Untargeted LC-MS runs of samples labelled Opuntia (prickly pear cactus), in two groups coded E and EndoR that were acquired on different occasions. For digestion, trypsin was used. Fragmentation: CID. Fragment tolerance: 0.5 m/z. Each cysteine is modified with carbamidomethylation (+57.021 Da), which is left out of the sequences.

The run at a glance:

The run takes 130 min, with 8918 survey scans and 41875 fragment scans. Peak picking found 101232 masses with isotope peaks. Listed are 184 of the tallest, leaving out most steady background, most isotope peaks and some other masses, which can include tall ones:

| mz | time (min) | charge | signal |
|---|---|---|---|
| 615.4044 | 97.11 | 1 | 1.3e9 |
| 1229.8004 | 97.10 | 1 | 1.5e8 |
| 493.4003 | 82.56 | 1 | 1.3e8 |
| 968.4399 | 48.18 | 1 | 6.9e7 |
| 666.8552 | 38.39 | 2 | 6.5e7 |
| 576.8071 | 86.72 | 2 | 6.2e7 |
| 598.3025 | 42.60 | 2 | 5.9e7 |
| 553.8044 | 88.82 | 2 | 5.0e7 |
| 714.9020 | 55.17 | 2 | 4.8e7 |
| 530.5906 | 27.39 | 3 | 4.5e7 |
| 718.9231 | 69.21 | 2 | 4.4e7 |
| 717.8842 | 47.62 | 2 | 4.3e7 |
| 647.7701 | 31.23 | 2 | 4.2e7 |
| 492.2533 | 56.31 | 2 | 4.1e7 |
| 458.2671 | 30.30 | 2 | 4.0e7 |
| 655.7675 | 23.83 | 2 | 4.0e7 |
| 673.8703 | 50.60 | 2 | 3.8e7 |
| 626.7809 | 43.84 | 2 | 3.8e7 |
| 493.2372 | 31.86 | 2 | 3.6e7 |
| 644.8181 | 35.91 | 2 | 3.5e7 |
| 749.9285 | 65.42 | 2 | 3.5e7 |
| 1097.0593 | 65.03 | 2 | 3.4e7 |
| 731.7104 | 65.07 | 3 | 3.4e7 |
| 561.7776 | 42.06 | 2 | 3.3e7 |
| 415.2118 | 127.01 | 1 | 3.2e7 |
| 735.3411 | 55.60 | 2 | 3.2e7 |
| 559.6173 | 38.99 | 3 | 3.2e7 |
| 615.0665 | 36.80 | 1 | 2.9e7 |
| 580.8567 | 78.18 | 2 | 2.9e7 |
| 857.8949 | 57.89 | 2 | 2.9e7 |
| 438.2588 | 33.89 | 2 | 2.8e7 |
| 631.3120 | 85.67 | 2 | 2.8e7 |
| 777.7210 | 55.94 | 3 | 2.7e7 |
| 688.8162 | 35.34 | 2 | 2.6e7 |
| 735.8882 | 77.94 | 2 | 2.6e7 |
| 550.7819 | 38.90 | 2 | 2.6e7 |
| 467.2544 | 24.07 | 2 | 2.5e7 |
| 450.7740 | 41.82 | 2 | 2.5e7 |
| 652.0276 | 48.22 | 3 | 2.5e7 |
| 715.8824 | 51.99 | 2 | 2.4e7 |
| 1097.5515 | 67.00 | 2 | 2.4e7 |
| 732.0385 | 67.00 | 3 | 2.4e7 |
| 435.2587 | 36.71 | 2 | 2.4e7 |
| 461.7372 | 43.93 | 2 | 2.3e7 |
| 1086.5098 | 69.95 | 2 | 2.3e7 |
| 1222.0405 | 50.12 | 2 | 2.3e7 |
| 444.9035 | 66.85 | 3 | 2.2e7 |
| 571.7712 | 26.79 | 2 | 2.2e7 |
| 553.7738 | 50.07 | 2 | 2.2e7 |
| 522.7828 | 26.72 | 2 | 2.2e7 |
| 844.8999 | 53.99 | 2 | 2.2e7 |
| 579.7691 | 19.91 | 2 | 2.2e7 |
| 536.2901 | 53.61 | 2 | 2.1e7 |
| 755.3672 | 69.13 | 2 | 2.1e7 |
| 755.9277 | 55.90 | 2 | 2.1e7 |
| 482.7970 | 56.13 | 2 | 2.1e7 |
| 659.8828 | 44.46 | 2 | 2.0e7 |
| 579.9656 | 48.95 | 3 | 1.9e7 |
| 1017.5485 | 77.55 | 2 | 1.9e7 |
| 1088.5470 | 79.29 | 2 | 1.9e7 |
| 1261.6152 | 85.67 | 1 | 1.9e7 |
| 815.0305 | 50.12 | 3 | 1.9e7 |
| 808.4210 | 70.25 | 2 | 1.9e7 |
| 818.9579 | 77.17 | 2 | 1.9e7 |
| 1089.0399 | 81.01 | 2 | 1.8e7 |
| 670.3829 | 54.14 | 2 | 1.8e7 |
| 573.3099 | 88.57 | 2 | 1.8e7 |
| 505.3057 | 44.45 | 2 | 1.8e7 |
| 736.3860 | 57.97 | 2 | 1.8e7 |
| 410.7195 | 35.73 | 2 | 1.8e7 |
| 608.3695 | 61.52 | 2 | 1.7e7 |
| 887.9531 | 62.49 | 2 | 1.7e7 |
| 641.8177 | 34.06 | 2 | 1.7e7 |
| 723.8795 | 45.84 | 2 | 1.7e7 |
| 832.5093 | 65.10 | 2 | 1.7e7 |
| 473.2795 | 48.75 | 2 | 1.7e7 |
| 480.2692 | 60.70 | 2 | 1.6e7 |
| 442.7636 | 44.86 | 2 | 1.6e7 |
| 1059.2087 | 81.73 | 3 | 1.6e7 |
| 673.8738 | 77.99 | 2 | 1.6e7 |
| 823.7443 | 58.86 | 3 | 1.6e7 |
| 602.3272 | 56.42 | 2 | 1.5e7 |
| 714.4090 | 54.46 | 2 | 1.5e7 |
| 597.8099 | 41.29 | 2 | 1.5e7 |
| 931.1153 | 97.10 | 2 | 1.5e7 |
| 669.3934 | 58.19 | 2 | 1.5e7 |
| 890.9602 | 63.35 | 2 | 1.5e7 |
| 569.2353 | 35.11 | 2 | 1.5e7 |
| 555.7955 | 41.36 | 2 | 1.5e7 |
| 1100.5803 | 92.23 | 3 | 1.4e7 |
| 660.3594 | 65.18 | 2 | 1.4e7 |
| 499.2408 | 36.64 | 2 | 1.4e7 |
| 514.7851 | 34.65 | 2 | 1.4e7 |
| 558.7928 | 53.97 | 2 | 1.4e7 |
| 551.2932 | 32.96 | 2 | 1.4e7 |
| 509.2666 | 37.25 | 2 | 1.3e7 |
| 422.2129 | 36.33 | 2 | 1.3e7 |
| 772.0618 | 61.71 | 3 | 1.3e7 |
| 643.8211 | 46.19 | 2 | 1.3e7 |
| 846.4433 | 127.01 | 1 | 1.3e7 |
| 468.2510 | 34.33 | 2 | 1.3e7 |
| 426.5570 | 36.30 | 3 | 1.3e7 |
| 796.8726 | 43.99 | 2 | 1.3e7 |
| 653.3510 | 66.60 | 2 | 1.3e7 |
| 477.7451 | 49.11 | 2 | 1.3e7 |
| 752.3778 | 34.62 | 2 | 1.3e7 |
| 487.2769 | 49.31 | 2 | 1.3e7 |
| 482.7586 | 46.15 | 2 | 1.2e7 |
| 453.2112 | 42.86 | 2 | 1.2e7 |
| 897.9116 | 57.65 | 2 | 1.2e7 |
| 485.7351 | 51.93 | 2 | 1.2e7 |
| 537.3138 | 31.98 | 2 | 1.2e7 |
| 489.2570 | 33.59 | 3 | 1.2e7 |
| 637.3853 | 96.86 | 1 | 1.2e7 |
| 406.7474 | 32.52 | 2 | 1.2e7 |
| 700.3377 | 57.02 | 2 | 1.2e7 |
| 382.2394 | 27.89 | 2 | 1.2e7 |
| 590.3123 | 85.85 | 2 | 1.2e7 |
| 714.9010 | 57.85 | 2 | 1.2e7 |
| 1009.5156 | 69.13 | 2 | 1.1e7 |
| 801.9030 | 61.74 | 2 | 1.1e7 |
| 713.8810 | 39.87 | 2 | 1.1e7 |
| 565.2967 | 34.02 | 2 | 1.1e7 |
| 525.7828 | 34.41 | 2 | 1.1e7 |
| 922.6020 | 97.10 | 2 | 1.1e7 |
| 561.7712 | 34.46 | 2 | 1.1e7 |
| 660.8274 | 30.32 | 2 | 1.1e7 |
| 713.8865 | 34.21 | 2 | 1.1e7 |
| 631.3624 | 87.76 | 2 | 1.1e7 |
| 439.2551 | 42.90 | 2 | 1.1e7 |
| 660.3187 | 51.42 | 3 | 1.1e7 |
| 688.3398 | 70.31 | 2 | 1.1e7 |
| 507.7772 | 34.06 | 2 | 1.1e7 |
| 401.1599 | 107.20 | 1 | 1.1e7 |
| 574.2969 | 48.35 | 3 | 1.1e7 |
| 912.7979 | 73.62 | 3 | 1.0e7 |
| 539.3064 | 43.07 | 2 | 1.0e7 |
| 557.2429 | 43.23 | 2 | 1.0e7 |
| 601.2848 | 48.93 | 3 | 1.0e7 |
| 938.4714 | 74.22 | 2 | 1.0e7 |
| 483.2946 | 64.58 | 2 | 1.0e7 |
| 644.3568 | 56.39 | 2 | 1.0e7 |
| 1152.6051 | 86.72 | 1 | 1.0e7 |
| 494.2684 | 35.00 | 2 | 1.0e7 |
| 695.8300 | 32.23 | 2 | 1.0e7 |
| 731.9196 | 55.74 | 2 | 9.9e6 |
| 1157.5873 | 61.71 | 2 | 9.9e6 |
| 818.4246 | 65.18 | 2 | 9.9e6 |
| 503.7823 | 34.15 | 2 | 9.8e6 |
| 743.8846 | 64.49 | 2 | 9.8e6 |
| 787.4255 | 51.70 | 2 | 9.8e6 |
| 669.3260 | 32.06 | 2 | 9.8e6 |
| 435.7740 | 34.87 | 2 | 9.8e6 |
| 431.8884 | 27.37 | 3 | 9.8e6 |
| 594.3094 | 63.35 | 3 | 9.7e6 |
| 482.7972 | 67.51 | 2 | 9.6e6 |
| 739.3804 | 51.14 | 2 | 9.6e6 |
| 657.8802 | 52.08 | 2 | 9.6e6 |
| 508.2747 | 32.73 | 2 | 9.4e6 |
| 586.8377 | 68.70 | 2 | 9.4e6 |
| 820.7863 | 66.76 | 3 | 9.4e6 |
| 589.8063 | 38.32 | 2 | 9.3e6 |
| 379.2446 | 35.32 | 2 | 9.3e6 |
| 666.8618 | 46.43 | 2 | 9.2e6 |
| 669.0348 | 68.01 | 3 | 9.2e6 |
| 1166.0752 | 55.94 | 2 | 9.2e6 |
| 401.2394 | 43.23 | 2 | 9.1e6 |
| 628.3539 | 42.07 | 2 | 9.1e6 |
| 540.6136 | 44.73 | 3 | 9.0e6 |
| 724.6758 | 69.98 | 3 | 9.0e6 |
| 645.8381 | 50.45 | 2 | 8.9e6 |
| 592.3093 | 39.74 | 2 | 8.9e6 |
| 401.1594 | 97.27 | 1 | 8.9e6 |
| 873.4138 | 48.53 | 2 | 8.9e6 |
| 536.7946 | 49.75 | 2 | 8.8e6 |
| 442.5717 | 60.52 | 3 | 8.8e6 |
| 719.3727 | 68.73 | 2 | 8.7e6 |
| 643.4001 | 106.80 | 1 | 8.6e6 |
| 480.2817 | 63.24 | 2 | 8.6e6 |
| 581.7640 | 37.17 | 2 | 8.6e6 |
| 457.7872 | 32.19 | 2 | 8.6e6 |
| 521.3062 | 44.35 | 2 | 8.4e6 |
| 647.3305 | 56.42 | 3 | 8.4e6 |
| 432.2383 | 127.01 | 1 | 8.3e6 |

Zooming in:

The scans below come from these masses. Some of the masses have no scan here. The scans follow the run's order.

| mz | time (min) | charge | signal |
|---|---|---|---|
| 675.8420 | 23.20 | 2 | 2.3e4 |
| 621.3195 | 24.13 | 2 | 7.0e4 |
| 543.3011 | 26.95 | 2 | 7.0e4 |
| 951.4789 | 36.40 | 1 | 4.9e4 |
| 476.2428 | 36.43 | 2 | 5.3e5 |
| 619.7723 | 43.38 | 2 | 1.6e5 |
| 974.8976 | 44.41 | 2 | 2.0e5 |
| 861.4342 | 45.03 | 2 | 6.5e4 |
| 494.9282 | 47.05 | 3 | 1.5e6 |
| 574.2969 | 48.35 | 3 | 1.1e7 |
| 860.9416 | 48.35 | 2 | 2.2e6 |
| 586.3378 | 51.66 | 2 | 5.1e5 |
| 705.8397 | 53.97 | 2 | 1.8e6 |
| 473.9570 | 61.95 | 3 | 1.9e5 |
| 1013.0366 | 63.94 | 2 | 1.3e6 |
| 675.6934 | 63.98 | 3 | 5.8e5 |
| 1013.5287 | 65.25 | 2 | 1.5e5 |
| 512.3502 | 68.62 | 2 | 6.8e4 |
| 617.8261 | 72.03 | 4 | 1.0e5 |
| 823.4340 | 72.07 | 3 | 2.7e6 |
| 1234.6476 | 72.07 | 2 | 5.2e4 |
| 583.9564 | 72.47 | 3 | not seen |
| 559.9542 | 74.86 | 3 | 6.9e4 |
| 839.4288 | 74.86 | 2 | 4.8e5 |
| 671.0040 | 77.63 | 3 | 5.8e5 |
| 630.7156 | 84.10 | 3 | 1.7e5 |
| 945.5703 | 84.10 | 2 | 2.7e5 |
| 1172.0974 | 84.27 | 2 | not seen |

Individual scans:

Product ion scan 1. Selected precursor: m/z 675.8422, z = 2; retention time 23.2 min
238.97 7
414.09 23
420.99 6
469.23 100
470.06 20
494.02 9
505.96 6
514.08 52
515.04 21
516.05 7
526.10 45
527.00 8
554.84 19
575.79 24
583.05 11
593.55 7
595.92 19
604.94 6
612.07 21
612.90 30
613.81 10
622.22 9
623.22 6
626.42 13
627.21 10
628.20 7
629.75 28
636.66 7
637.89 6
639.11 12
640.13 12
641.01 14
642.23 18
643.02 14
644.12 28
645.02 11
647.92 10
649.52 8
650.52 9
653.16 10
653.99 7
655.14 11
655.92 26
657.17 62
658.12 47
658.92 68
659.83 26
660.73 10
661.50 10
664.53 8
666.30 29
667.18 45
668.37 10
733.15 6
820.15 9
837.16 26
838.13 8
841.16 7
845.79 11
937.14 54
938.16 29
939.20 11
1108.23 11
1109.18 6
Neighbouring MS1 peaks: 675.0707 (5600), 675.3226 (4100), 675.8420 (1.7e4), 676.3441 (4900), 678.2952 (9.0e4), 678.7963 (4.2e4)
What it could be:
* AEVNPPTQPQNR: confident
Fragment assignments:
469.23,y8^2
937.14,y8
514.08,y4
526.10,y9^2
938.16,y8+i
837.16,b8
575.79,y10^2
414.09,b4
515.04,y4+i
642.23,y5
640.13,y11^2
820.15,b8-NH3
494.02,b5-NH3
838.13,b8+i

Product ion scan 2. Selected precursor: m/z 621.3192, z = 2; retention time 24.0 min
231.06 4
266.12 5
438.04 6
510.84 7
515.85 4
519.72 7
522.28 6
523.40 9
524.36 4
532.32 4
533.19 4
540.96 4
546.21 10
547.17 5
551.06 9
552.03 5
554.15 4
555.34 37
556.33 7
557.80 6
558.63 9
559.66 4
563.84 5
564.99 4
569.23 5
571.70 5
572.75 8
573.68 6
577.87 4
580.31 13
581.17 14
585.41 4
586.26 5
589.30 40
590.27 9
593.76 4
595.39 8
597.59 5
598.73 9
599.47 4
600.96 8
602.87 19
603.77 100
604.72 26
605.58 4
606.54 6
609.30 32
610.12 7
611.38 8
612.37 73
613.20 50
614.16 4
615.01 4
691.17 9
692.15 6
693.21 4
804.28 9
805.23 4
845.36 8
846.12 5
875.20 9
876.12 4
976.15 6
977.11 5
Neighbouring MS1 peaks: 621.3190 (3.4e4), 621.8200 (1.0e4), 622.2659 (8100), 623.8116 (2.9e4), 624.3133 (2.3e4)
What it could be:
* KHTGPGILSM(ox)AN: tentative
* KHTGPGLLSM(ox)AN: tentative
Fragment assignments (best match):
612.37,prec-H2O^2
555.34,b11^2
691.17,b7
804.28,b8
875.20,y9
551.06,y5
438.04,y4
692.15,b7+i
266.12,b2
805.23,b8+i
876.12,y9+i

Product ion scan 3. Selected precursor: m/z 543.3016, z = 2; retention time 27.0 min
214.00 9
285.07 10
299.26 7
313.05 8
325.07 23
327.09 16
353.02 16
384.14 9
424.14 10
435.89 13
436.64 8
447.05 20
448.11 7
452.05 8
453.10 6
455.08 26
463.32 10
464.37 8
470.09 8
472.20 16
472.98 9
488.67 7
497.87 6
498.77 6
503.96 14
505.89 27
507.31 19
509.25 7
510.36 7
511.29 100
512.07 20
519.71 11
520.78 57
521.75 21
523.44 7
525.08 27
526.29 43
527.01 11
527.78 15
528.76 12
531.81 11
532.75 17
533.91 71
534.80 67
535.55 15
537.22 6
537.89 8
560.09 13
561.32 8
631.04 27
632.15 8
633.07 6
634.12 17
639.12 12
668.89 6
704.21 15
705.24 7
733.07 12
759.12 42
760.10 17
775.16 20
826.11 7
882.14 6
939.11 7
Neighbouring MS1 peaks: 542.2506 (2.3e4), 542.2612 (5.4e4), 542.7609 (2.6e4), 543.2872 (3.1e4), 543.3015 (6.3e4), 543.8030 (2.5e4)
What it could be:
* AAAIQAINEGK: confident
Fragment assignments:
533.91,prec-H2O^2
526.29,b6
759.12,y7
631.04,y6
455.08,b5
447.05,y4
760.10,y7+i
327.09,b4
472.20,y9^2
560.09,y5
639.12,b7
214.00,b3
632.15,y6+i
509.25,b6-NH3
448.11,y4+i
882.14,b9

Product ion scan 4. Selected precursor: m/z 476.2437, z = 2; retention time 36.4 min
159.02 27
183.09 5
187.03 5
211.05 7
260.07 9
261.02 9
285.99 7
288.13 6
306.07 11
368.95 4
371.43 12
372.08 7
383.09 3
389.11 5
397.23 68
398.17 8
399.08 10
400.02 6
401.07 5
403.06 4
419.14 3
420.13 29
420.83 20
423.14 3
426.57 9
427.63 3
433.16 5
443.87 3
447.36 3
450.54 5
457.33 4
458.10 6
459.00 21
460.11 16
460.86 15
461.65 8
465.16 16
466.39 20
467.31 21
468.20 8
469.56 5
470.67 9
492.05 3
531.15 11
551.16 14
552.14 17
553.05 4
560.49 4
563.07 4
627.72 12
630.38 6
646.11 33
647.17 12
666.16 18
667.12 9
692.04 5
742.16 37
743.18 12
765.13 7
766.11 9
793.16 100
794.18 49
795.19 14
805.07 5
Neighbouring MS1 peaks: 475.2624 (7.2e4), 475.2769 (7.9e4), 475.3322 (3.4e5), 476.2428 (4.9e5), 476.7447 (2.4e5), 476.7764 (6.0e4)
What it could be:
* SAFDAAELK: confident
Fragment assignments:
793.16,y7
397.23,y7^2
794.18,y7+i
646.11,y6
159.02,b2
467.31,prec-H2O^2
420.83,b4
647.17,y6+i
531.15,y5
306.07,b3
260.07,y2
372.08,y3-NH3
288.13,b3-H2O
389.11,y3
692.04,b7
563.07,b6
403.06,b4-H2O
492.05,b5

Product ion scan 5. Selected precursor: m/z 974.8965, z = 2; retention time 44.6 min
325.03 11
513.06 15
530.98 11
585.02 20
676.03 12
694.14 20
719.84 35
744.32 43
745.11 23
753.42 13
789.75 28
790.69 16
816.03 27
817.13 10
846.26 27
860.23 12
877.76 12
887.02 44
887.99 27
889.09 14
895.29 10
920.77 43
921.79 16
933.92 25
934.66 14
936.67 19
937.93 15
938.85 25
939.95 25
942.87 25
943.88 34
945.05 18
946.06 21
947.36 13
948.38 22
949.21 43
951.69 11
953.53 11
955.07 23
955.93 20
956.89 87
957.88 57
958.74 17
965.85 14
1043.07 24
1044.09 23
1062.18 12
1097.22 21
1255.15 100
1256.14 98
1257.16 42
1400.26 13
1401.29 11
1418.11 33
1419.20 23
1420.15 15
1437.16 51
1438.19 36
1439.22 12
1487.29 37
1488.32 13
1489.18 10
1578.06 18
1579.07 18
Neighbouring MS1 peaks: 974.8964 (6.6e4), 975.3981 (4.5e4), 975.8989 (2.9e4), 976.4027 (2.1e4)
What it could be:
* EGAICYPDGVACCEGYK: fairly confident
Fragment assignments:
1255.15,y11
1256.14,y11+i
887.02,y7
1418.11,y12
789.75,y13^2
846.26,y14^2
816.03,y6
1043.07,y9
1419.20,y12+i
694.14,b6
513.06,b5-H2O or y9-H2O^2
965.85,prec-H2O^2
1400.26,y12-H2O
1062.18,b10
676.03,b6-H2O
1401.29,y12-H2O+i
530.98,b5
817.13,y6+i

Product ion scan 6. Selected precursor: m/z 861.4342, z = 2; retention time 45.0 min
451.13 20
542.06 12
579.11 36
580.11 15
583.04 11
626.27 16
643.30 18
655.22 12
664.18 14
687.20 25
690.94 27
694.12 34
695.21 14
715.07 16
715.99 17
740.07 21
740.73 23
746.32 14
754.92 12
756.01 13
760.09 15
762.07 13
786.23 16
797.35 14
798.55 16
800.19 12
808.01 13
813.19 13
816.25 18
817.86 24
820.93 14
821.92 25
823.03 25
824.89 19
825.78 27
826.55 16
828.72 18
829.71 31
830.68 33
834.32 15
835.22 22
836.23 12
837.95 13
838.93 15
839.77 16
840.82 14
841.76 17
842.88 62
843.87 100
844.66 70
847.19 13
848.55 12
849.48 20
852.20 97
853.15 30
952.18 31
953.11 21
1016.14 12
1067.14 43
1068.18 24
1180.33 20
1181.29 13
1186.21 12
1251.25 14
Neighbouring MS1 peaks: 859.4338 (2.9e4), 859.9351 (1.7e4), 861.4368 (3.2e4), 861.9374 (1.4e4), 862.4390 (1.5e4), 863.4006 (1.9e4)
What it could be:
* ELVEAIDEEN(deam)KYIR: confident
Fragment assignments:
852.20,prec-H2O^2
1067.14,y8
579.11,y4
694.12,y5
952.18,y7
823.03,y6
1068.18,y8+i
953.11,y7+i
451.13,y3
1180.33,y9
626.27,y10^2
580.11,y4+i
695.21,y5+i
1251.25,y10
1181.29,y9+i
542.06,b5
655.22,b6

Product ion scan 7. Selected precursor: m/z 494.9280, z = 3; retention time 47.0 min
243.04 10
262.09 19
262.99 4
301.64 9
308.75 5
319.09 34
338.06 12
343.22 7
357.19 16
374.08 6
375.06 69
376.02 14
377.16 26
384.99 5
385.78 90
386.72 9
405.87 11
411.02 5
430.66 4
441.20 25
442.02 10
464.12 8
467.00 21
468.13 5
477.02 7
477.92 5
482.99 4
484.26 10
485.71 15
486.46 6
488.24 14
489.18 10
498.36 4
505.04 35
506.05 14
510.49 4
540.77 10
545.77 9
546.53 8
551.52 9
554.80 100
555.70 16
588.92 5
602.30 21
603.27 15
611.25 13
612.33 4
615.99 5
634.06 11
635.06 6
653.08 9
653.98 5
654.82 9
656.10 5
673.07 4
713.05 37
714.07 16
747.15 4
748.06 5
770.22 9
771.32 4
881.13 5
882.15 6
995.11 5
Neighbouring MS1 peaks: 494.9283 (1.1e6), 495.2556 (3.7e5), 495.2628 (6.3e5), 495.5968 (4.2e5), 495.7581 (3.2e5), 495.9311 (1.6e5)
What it could be:
* FDHEALPANLISR: confident
Fragment assignments:
554.80,b10^2
385.78,y7^2
375.06,y3
441.20,b8^2
602.30,y5
262.09,y2
357.19,b6^2 or y3-H2O
488.24,y4
376.02,y3+i
611.25,b11^2 or y11^2
405.87,b7^2
654.82,b12^2
301.64,y5^2
545.77,b10-H2O^2
498.36,b9^2

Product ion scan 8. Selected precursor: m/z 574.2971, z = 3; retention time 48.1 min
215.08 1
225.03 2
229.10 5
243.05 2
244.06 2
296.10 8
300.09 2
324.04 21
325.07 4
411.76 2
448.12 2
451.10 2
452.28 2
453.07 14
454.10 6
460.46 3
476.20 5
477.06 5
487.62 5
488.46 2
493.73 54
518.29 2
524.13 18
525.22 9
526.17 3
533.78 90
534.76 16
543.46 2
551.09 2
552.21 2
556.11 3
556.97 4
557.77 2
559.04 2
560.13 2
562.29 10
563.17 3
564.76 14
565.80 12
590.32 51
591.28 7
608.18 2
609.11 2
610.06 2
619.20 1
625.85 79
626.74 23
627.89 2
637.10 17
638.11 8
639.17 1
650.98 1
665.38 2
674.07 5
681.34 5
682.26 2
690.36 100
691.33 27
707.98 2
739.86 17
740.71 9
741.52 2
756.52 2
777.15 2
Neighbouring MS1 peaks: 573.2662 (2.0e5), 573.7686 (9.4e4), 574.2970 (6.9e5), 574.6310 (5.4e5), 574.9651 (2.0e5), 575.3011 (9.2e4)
What it could be:
* ELVEAIDEENKYIR: confident
Fragment assignments:
690.36,y11^2
533.78,y8^2
625.85,y10^2
493.73,y12^3
590.32,y9^2
324.04,b3-H2O
524.13,b5-H2O
739.86,y12^2
562.29,y4-NH3
525.22,b5-H2O+i
476.20,y7^2
563.17,y4-NH3+i

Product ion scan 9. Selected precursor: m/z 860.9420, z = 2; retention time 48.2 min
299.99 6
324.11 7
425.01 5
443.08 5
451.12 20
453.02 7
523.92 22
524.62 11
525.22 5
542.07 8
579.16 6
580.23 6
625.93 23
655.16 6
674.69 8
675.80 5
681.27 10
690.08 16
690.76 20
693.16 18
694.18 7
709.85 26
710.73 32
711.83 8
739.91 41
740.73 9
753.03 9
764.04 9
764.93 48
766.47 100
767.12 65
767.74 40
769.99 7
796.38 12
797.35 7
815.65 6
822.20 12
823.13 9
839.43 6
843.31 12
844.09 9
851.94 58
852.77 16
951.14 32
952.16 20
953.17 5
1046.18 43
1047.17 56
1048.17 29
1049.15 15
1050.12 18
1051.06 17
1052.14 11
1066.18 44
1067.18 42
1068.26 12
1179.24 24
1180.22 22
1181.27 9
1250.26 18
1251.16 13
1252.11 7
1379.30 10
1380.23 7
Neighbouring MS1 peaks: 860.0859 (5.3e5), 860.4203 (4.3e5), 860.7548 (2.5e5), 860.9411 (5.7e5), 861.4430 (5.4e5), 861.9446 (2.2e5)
Relative to scan 6, this peptide measures about 0.98 Da lighter. The peaks in common include that scan's b5, b6, y3 and y4.
What it could be:
* ELVEAIDEENKYIR: confident
Fragment assignments:
851.94,prec-H2O^2
1066.18,y8
739.91,y12^2
951.14,y7
1179.24,y9
523.92,b5-H2O
1180.22,y9+i
451.12,y3
952.16,y7+i
693.16,y5
1250.26,y10
690.08,y11^2
1251.16,y10+i
796.38,y13^2
822.20,y6
524.62,y8-H2O^2
1379.30,y11
681.27,y11-H2O^2
542.07,b5
1380.23,y11+i
453.02,b4-H2O
324.11,b3-H2O
769.99,b7
694.18,y5+i
579.16,y4
655.16,b6
443.08,a4

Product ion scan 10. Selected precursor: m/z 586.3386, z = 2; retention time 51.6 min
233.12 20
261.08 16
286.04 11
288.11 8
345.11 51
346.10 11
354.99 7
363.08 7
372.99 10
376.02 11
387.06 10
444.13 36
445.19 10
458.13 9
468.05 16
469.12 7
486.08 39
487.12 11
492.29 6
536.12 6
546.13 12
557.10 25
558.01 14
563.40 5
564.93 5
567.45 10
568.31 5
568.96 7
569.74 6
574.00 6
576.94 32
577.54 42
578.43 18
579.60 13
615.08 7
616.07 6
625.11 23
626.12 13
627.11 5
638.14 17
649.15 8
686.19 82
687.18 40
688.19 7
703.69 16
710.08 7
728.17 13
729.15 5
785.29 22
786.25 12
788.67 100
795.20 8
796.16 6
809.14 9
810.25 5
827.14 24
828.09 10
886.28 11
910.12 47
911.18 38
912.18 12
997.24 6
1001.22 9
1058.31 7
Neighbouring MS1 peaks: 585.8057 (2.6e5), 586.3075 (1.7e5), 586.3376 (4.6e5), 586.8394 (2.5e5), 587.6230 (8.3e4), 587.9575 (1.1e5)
What it could be:
* IGDTVEIVGLR: confident
Fragment assignments:
686.19,y6
345.11,y3
577.54,prec-H2O^2
687.18,y6+i
486.08,b5
444.13,y4
557.10,y5
827.14,b8
785.29,y7
468.05,b5-H2O
728.17,b7
786.25,y7+i
286.04,b3
886.28,y8
487.12,b5+i
445.19,y4+i
828.09,b8+i
387.06,b4
458.13,a5
288.11,y2
615.08,b6
710.08,b7-H2O
1058.31,y10
997.24,b10
729.15,b7+i

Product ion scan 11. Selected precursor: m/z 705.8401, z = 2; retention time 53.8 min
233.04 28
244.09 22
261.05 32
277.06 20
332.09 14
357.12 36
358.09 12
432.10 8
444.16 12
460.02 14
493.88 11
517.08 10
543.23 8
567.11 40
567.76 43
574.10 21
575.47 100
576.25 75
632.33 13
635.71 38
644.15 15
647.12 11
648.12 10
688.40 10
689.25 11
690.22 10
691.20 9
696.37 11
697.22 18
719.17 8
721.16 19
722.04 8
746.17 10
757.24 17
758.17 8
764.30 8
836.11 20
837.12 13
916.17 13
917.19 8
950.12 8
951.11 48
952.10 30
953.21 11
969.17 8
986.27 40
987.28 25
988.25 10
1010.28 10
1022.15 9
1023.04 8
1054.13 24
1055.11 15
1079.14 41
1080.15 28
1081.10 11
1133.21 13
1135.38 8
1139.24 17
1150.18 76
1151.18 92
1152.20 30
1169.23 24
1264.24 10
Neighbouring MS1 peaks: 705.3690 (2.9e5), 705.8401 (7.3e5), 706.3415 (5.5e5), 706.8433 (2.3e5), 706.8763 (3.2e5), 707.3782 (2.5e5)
What it could be:
* FIAGADDFGCPLK: confident
Fragment assignments:
575.47,y11^2
1151.18,b11
1150.18,y11
951.11,y8
1079.14,y10
357.12,y3
261.05,b2
952.10,y8+i
1152.20,b11+i
233.04,a2
1080.15,y10+i
1054.13,b10
574.10,y5
836.11,y7
721.16,y6
1055.11,b10+i
460.02,b5
332.09,b3
1133.21,b11-H2O or y11-NH3
632.33,y12^2
358.09,y3+i
696.37,prec-H2O^2
1264.24,b12
517.08,y4
1022.15,y9
432.10,a5
722.04,y6+i

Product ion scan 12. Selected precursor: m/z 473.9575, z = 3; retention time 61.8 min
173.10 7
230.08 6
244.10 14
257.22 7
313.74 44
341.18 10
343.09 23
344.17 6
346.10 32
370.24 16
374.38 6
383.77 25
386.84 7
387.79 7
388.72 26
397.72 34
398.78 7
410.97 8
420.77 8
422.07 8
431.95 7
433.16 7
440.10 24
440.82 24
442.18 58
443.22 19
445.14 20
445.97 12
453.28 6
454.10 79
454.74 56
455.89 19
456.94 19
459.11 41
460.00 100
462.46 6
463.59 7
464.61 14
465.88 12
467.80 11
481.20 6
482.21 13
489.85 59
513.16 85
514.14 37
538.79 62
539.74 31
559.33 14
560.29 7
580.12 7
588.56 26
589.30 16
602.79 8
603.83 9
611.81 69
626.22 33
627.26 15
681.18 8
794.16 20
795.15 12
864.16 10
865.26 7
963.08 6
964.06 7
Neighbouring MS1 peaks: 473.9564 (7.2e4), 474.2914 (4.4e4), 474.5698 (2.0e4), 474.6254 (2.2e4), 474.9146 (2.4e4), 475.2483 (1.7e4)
What it could be:
* SEHLITLLAVVPK: confident
Fragment assignments:
513.16,y5
454.10,b8^2
489.85,b9^2
442.18,y4
313.74,y6^2
514.14,y5+i
397.72,b7^2
626.22,y6
388.72,b7-H2O^2
588.56,b11^2
343.09,y3
794.16,b7
445.14,b8-H2O^2 or y12^3
443.22,y4+i
370.24,y7^2
627.26,y6+i
244.10,y2
795.15,b7+i
467.80,prec-H2O^3
341.18,b6^2
602.79,y11^2
681.18,b6
420.77,y8^2
257.22,y5^2
580.12,b5

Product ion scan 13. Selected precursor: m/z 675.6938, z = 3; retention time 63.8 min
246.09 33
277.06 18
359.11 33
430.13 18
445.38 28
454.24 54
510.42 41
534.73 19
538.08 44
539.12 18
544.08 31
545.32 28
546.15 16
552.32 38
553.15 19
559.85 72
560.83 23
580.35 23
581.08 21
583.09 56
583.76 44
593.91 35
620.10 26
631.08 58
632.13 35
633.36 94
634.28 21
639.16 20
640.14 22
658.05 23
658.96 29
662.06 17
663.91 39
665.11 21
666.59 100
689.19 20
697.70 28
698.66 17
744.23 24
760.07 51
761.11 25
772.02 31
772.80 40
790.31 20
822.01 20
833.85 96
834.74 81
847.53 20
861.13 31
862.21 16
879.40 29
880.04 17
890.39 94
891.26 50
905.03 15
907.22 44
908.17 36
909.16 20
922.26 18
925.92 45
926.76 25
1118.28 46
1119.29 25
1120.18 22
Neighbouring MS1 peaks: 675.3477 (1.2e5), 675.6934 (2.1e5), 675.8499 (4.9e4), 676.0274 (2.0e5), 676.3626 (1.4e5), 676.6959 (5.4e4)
What it could be:
* VPVLETPEGPVFESNAIAR: confident
Fragment assignments:
833.85,b16^2
890.39,b17^2
633.36,b12^2
559.85,b11^2
631.08,y6
454.24,y8^2
760.07,y7
1118.28,b11
925.92,b18^2
907.22,y8
538.08,b5
510.42,b10^2
552.32,y10^2
246.09,y2
359.11,y3
544.08,y5
697.70,b13^2
1119.29,b11+i
761.11,y7+i
744.23,y14^2
581.08,y11^2
639.16,b6
539.12,b5+i
430.13,y4
922.26,b9

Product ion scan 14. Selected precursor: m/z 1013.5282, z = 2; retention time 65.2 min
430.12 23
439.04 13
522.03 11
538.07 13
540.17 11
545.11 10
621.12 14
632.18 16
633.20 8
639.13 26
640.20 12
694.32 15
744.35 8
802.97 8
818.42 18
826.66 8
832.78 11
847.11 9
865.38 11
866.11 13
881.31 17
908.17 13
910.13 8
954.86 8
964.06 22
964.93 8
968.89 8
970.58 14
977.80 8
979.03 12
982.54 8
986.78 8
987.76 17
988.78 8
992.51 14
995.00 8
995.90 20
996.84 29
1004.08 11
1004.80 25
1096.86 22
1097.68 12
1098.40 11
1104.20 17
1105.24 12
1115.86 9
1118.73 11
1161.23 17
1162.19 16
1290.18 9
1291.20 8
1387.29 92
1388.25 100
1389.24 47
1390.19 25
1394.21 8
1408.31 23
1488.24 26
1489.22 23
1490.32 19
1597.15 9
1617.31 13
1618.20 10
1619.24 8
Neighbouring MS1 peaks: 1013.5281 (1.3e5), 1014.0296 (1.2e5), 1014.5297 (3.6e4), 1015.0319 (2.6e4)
Relative to scan 13, this peptide measures about 0.98 Da heavier. Recurring here: scan 13's b5, b6 and y4.
What it could be:
* VPVLETPEGPVFESN(deam)AIAR: confident
Fragment assignments:
1388.25,y13+i
1387.29,y13
639.13,b6
1488.24,y14
1489.22,y14+i
430.12,y4
964.06,y18^2
1161.23,y11
1104.20,y10
632.18,y6
1162.19,y11+i
694.32,y13^2
621.12,b6-H2O
908.17,y8
1617.31,y15
538.07,b5
1105.24,y10+i
640.20,b6+i
1004.08,prec-H2O^2
865.38,b8
545.11,y5
1618.20,y15+i
847.11,b8-H2O
1290.18,y12
633.20,y6+i
1291.20,y12+i
954.86,y18-H2O^2

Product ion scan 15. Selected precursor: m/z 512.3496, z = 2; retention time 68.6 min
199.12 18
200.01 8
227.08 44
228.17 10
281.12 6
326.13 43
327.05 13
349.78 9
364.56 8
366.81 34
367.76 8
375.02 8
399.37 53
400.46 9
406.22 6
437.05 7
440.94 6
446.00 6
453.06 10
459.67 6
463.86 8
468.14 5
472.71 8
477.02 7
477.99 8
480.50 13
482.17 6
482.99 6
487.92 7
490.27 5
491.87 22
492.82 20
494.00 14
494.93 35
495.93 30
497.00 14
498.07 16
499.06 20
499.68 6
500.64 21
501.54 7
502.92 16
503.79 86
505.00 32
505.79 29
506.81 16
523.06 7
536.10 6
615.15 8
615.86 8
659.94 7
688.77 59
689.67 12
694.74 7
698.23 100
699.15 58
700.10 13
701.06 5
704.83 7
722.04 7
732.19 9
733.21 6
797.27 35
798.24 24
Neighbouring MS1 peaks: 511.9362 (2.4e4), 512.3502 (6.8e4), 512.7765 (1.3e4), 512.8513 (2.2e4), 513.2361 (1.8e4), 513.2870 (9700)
What it could be:
* LIVPILLSR: fairly confident
Fragment assignments:
698.23,y6
699.15,y6+i
399.37,y7^2
227.08,b2
326.13,b3
797.27,y7
199.12,a2
349.78,y6^2
375.02,y3
536.10,b5

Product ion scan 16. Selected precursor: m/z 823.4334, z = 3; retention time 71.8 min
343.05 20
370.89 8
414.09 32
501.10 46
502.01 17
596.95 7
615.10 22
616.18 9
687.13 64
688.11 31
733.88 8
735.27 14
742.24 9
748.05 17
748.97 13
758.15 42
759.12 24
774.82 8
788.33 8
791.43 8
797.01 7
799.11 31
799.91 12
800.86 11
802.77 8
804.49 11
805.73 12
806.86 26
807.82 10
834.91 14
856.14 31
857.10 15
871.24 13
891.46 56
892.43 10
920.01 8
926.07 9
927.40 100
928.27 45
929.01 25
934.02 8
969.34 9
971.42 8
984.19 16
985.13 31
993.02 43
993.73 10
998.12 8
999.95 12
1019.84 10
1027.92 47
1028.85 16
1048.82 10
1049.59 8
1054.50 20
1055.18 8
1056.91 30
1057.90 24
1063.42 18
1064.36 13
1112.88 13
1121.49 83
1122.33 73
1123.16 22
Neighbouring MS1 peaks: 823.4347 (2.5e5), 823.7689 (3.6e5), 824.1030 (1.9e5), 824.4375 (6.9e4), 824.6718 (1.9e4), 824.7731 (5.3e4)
What it could be:
* ILEQMPISALEKDEIAWSAPAR: confident
Fragment assignments:
927.40,y17^2
1121.49,y20^2
687.13,y6
891.46,b16^2
1027.92,b18^2
501.10,y5
993.02,y18^2
758.15,y7
414.09,y4
856.14,b15^2
799.11,b14^2
688.11,y6+i
1056.91,y19^2
759.12,y7+i
615.10,b5
343.05,y3
1054.50,b19-H2O^2
1063.42,b19^2
502.01,y5+i
871.24,y8
616.18,b5+i

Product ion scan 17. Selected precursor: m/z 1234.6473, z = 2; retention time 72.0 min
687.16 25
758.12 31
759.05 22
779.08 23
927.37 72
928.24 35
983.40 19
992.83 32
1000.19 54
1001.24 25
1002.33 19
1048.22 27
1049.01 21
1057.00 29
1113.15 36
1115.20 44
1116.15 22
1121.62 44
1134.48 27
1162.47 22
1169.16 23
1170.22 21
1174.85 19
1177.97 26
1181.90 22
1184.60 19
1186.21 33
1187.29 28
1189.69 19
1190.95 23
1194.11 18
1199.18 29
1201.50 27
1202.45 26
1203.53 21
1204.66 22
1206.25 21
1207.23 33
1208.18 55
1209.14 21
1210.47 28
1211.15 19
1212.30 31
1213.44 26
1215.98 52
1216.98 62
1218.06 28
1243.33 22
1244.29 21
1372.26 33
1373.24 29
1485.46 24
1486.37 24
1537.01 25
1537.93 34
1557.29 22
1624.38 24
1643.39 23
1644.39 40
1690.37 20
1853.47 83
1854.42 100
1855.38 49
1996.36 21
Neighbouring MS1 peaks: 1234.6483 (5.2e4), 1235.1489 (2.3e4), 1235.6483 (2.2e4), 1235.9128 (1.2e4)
The same neutral mass as scan 16, in a different charge state and at about the same time. Shared peaks include scan 16's y6, y7, y17^2, y18^2, y19^2 and y20^2.
What it could be:
* ILEQMPISALEKDEIAWSAPAR: confident
Fragment assignments:
927.37,y17^2
1000.19,y9
1121.62,y20^2
1115.20,y10
1372.26,y12
992.83,y18^2
758.12,y7
1057.00,y19^2
1373.24,y12+i
1177.97,y21^2
687.16,y6
1001.24,y9+i
1486.37,y13+i
1485.46,y13
1643.39,y15
1116.15,y10+i
1243.33,y11
1244.29,y11+i
983.40,b9

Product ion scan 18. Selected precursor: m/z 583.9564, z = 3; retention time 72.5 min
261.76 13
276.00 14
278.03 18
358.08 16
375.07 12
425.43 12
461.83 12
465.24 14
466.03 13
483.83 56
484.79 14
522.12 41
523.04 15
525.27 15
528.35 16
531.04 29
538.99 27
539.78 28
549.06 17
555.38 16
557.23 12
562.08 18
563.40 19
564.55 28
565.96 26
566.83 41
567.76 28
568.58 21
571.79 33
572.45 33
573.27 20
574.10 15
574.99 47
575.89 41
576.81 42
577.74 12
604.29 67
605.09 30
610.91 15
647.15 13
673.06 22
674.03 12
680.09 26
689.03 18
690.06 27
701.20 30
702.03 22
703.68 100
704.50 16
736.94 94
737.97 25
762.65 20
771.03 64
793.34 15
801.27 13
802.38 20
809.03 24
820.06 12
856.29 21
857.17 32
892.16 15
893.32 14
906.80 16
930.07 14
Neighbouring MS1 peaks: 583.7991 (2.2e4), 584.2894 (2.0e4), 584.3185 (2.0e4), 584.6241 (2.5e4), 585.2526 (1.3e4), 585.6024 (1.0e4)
What it could be:
* TNEQTVQEMLNLAMK: confident
Fragment assignments:
703.68,y12^2
736.94,b13^2
802.38,b14^2
278.03,y2
801.27,b7
557.23,b5-NH3

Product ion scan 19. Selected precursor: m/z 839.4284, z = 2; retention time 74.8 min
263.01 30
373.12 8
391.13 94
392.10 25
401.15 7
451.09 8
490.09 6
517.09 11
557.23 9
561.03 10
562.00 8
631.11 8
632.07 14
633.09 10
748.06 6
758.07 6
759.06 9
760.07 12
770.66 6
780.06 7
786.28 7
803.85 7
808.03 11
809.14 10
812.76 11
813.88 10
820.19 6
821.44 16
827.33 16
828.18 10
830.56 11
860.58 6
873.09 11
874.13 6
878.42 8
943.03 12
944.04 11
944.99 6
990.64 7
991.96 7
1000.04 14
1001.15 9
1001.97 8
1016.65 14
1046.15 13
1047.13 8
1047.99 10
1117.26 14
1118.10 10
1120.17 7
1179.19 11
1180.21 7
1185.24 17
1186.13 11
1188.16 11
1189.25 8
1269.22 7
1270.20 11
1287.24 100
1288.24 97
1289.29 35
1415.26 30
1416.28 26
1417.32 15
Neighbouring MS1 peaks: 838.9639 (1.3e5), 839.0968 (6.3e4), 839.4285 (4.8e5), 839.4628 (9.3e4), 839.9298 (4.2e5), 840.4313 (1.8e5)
What it could be:
* GDFQELDQIAAVKPF: fairly confident
Fragment assignments:
1287.24,b12
1288.24,b12+i
391.13,y3
1415.26,b13
263.01,y2
1416.28,b13+i
392.10,y3+i
632.07,y6
1117.26,b10
1046.15,b9
1188.16,b11
1270.20,b12-NH3
873.09,y8
561.03,y5
1118.10,b10+i
1189.25,b11+i
1047.13,b9+i
1269.22,b12-H2O
874.13,y8+i
490.09,y4

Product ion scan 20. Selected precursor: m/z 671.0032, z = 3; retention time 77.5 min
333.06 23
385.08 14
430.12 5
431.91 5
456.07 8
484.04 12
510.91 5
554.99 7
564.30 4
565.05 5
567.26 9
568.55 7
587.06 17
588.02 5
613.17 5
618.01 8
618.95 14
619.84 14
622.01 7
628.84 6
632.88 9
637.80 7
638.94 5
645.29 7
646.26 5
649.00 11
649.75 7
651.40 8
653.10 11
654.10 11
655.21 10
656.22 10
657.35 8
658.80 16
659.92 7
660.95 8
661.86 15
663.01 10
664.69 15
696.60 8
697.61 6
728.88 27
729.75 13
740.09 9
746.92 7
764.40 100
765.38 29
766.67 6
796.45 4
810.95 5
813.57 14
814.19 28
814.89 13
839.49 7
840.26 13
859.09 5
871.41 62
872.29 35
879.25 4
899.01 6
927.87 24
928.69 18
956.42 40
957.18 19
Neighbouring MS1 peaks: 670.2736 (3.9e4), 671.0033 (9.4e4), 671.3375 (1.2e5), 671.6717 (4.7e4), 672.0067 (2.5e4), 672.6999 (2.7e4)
What it could be:
* VGLDVAEAQHLMEGLDWK: confident
Fragment assignments:
764.40,y13^2
871.41,y15^2
956.42,y17^2
814.19,y14^2
728.88,y12^2
927.87,y16^2
333.06,y2
664.69,y11^2
385.08,b4
840.26,b16^2
484.04,b5
632.88,b12^2
567.26,b11^2
628.84,y10^2
430.12,y3-H2O
510.91,b10^2

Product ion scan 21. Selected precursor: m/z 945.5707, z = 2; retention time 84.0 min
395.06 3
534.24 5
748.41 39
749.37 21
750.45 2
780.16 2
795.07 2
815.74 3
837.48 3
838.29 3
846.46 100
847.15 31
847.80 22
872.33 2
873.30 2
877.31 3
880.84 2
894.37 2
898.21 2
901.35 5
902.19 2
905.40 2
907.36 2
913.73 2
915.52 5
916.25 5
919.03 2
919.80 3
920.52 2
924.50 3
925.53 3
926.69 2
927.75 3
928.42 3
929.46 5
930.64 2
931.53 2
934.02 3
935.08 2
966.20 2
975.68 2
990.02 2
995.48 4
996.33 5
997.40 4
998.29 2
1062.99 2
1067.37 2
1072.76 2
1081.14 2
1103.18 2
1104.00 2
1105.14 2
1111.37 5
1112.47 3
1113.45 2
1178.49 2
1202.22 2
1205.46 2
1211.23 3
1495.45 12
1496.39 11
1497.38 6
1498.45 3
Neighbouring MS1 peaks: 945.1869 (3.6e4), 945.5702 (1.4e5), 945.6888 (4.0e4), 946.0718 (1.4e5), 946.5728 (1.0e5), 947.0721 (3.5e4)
What it could be:
* VVPVPSSIDPVVAASVLLK: tentative
Fragment assignments:
846.46,y17^2
748.41,y15^2
1495.45,y15
1496.39,y15+i
1111.37,y11
996.33,y10
395.06,b4
1112.47,y11+i

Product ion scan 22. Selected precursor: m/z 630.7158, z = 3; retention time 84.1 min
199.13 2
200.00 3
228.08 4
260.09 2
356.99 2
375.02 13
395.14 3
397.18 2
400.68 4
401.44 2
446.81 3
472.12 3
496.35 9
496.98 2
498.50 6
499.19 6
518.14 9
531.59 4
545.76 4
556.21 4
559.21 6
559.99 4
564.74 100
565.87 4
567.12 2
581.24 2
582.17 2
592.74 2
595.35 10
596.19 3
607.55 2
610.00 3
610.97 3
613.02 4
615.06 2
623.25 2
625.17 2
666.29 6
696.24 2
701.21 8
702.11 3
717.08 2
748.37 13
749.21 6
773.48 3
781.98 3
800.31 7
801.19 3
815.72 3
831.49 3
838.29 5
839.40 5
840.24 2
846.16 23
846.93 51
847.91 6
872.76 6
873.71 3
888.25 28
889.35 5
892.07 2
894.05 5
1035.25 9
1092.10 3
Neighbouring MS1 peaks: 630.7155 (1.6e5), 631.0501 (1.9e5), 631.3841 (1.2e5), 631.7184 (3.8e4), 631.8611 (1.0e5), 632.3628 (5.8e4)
What it could be:
* VVPVPSSIDPVVAASVLLK: confident
Fragment assignments:
846.93,y17^2
748.37,y15^2
595.35,b12^2
496.35,b10^2
701.21,y7
800.31,y8
559.21,y5
545.76,b11^2
556.21,y11^2
801.19,y8+i
702.11,y7+i
472.12,y4
395.14,b4
199.13,b2
260.09,y2

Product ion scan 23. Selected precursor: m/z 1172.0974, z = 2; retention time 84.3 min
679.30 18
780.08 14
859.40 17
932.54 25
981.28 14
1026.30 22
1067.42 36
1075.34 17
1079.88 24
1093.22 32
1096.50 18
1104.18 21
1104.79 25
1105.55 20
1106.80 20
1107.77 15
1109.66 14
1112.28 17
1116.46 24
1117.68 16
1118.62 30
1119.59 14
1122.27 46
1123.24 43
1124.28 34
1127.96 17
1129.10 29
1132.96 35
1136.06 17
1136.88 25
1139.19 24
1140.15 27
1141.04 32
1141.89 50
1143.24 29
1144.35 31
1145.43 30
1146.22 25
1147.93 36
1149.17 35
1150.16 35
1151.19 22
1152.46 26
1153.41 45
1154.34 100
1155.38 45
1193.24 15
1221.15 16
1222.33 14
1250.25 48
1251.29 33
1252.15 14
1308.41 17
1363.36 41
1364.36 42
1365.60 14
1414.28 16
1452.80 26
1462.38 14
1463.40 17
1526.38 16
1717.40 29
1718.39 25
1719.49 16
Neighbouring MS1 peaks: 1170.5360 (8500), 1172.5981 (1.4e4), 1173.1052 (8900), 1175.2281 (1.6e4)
What it could be:
* YEGEFPSAVLGATQLTYLDLR: confident
Fragment assignments:
1250.25,y11
1122.27,y9
1364.36,y12+i
1363.36,y12
1150.16,b11
1251.29,y11+i
1093.22,b10
1151.19,b11+i
679.30,y5
1075.34,b10-H2O
859.40,y16^2
1221.15,b12
1193.24,y10
1222.33,b12+i
780.08,y6
1462.38,y13

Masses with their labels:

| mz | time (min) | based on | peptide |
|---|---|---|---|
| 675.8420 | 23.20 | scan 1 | AEVNPPTQPQNR |
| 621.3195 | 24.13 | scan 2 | KHTGPGILSM(ox)AN (I or L uncertain) |
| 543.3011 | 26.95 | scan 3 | AAAIQAINEGK |
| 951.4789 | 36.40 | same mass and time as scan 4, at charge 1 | SAFDAAELK |
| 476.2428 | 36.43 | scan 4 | SAFDAAELK |
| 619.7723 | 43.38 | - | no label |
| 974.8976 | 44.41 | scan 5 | EGAICYPDGVACCEGYK |
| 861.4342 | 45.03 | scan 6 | ELVEAIDEEN(deam)KYIR |
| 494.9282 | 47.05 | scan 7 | FDHEALPANLISR |
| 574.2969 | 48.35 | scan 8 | ELVEAIDEENKYIR |
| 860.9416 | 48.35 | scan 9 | ELVEAIDEENKYIR |
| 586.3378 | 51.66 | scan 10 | IGDTVEIVGLR |
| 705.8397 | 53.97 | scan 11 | FIAGADDFGCPLK |
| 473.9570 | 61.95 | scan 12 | SEHLITLLAVVPK |
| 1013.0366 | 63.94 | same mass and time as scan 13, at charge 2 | VPVLETPEGPVFESNAIAR |
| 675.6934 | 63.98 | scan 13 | VPVLETPEGPVFESNAIAR |
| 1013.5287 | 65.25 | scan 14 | VPVLETPEGPVFESN(deam)AIAR |
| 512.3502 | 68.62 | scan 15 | LIVPILLSR |
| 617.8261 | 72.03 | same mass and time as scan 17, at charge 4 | ILEQMPISALEKDEIAWSAPAR |
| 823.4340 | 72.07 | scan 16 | ILEQMPISALEKDEIAWSAPAR |
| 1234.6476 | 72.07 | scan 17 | ILEQMPISALEKDEIAWSAPAR |
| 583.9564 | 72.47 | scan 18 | TNEQTVQEMLNLAMK |
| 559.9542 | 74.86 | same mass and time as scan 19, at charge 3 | GDFQELDQIAAVKPF |
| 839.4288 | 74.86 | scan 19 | GDFQELDQIAAVKPF |
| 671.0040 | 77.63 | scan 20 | VGLDVAEAQHLMEGLDWK |
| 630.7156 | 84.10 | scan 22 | VVPVPSSIDPVVAASVLLK |
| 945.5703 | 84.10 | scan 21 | VVPVPSSIDPVVAASVLLK (uncertain) |
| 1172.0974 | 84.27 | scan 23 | YEGEFPSAVLGATQLTYLDLR |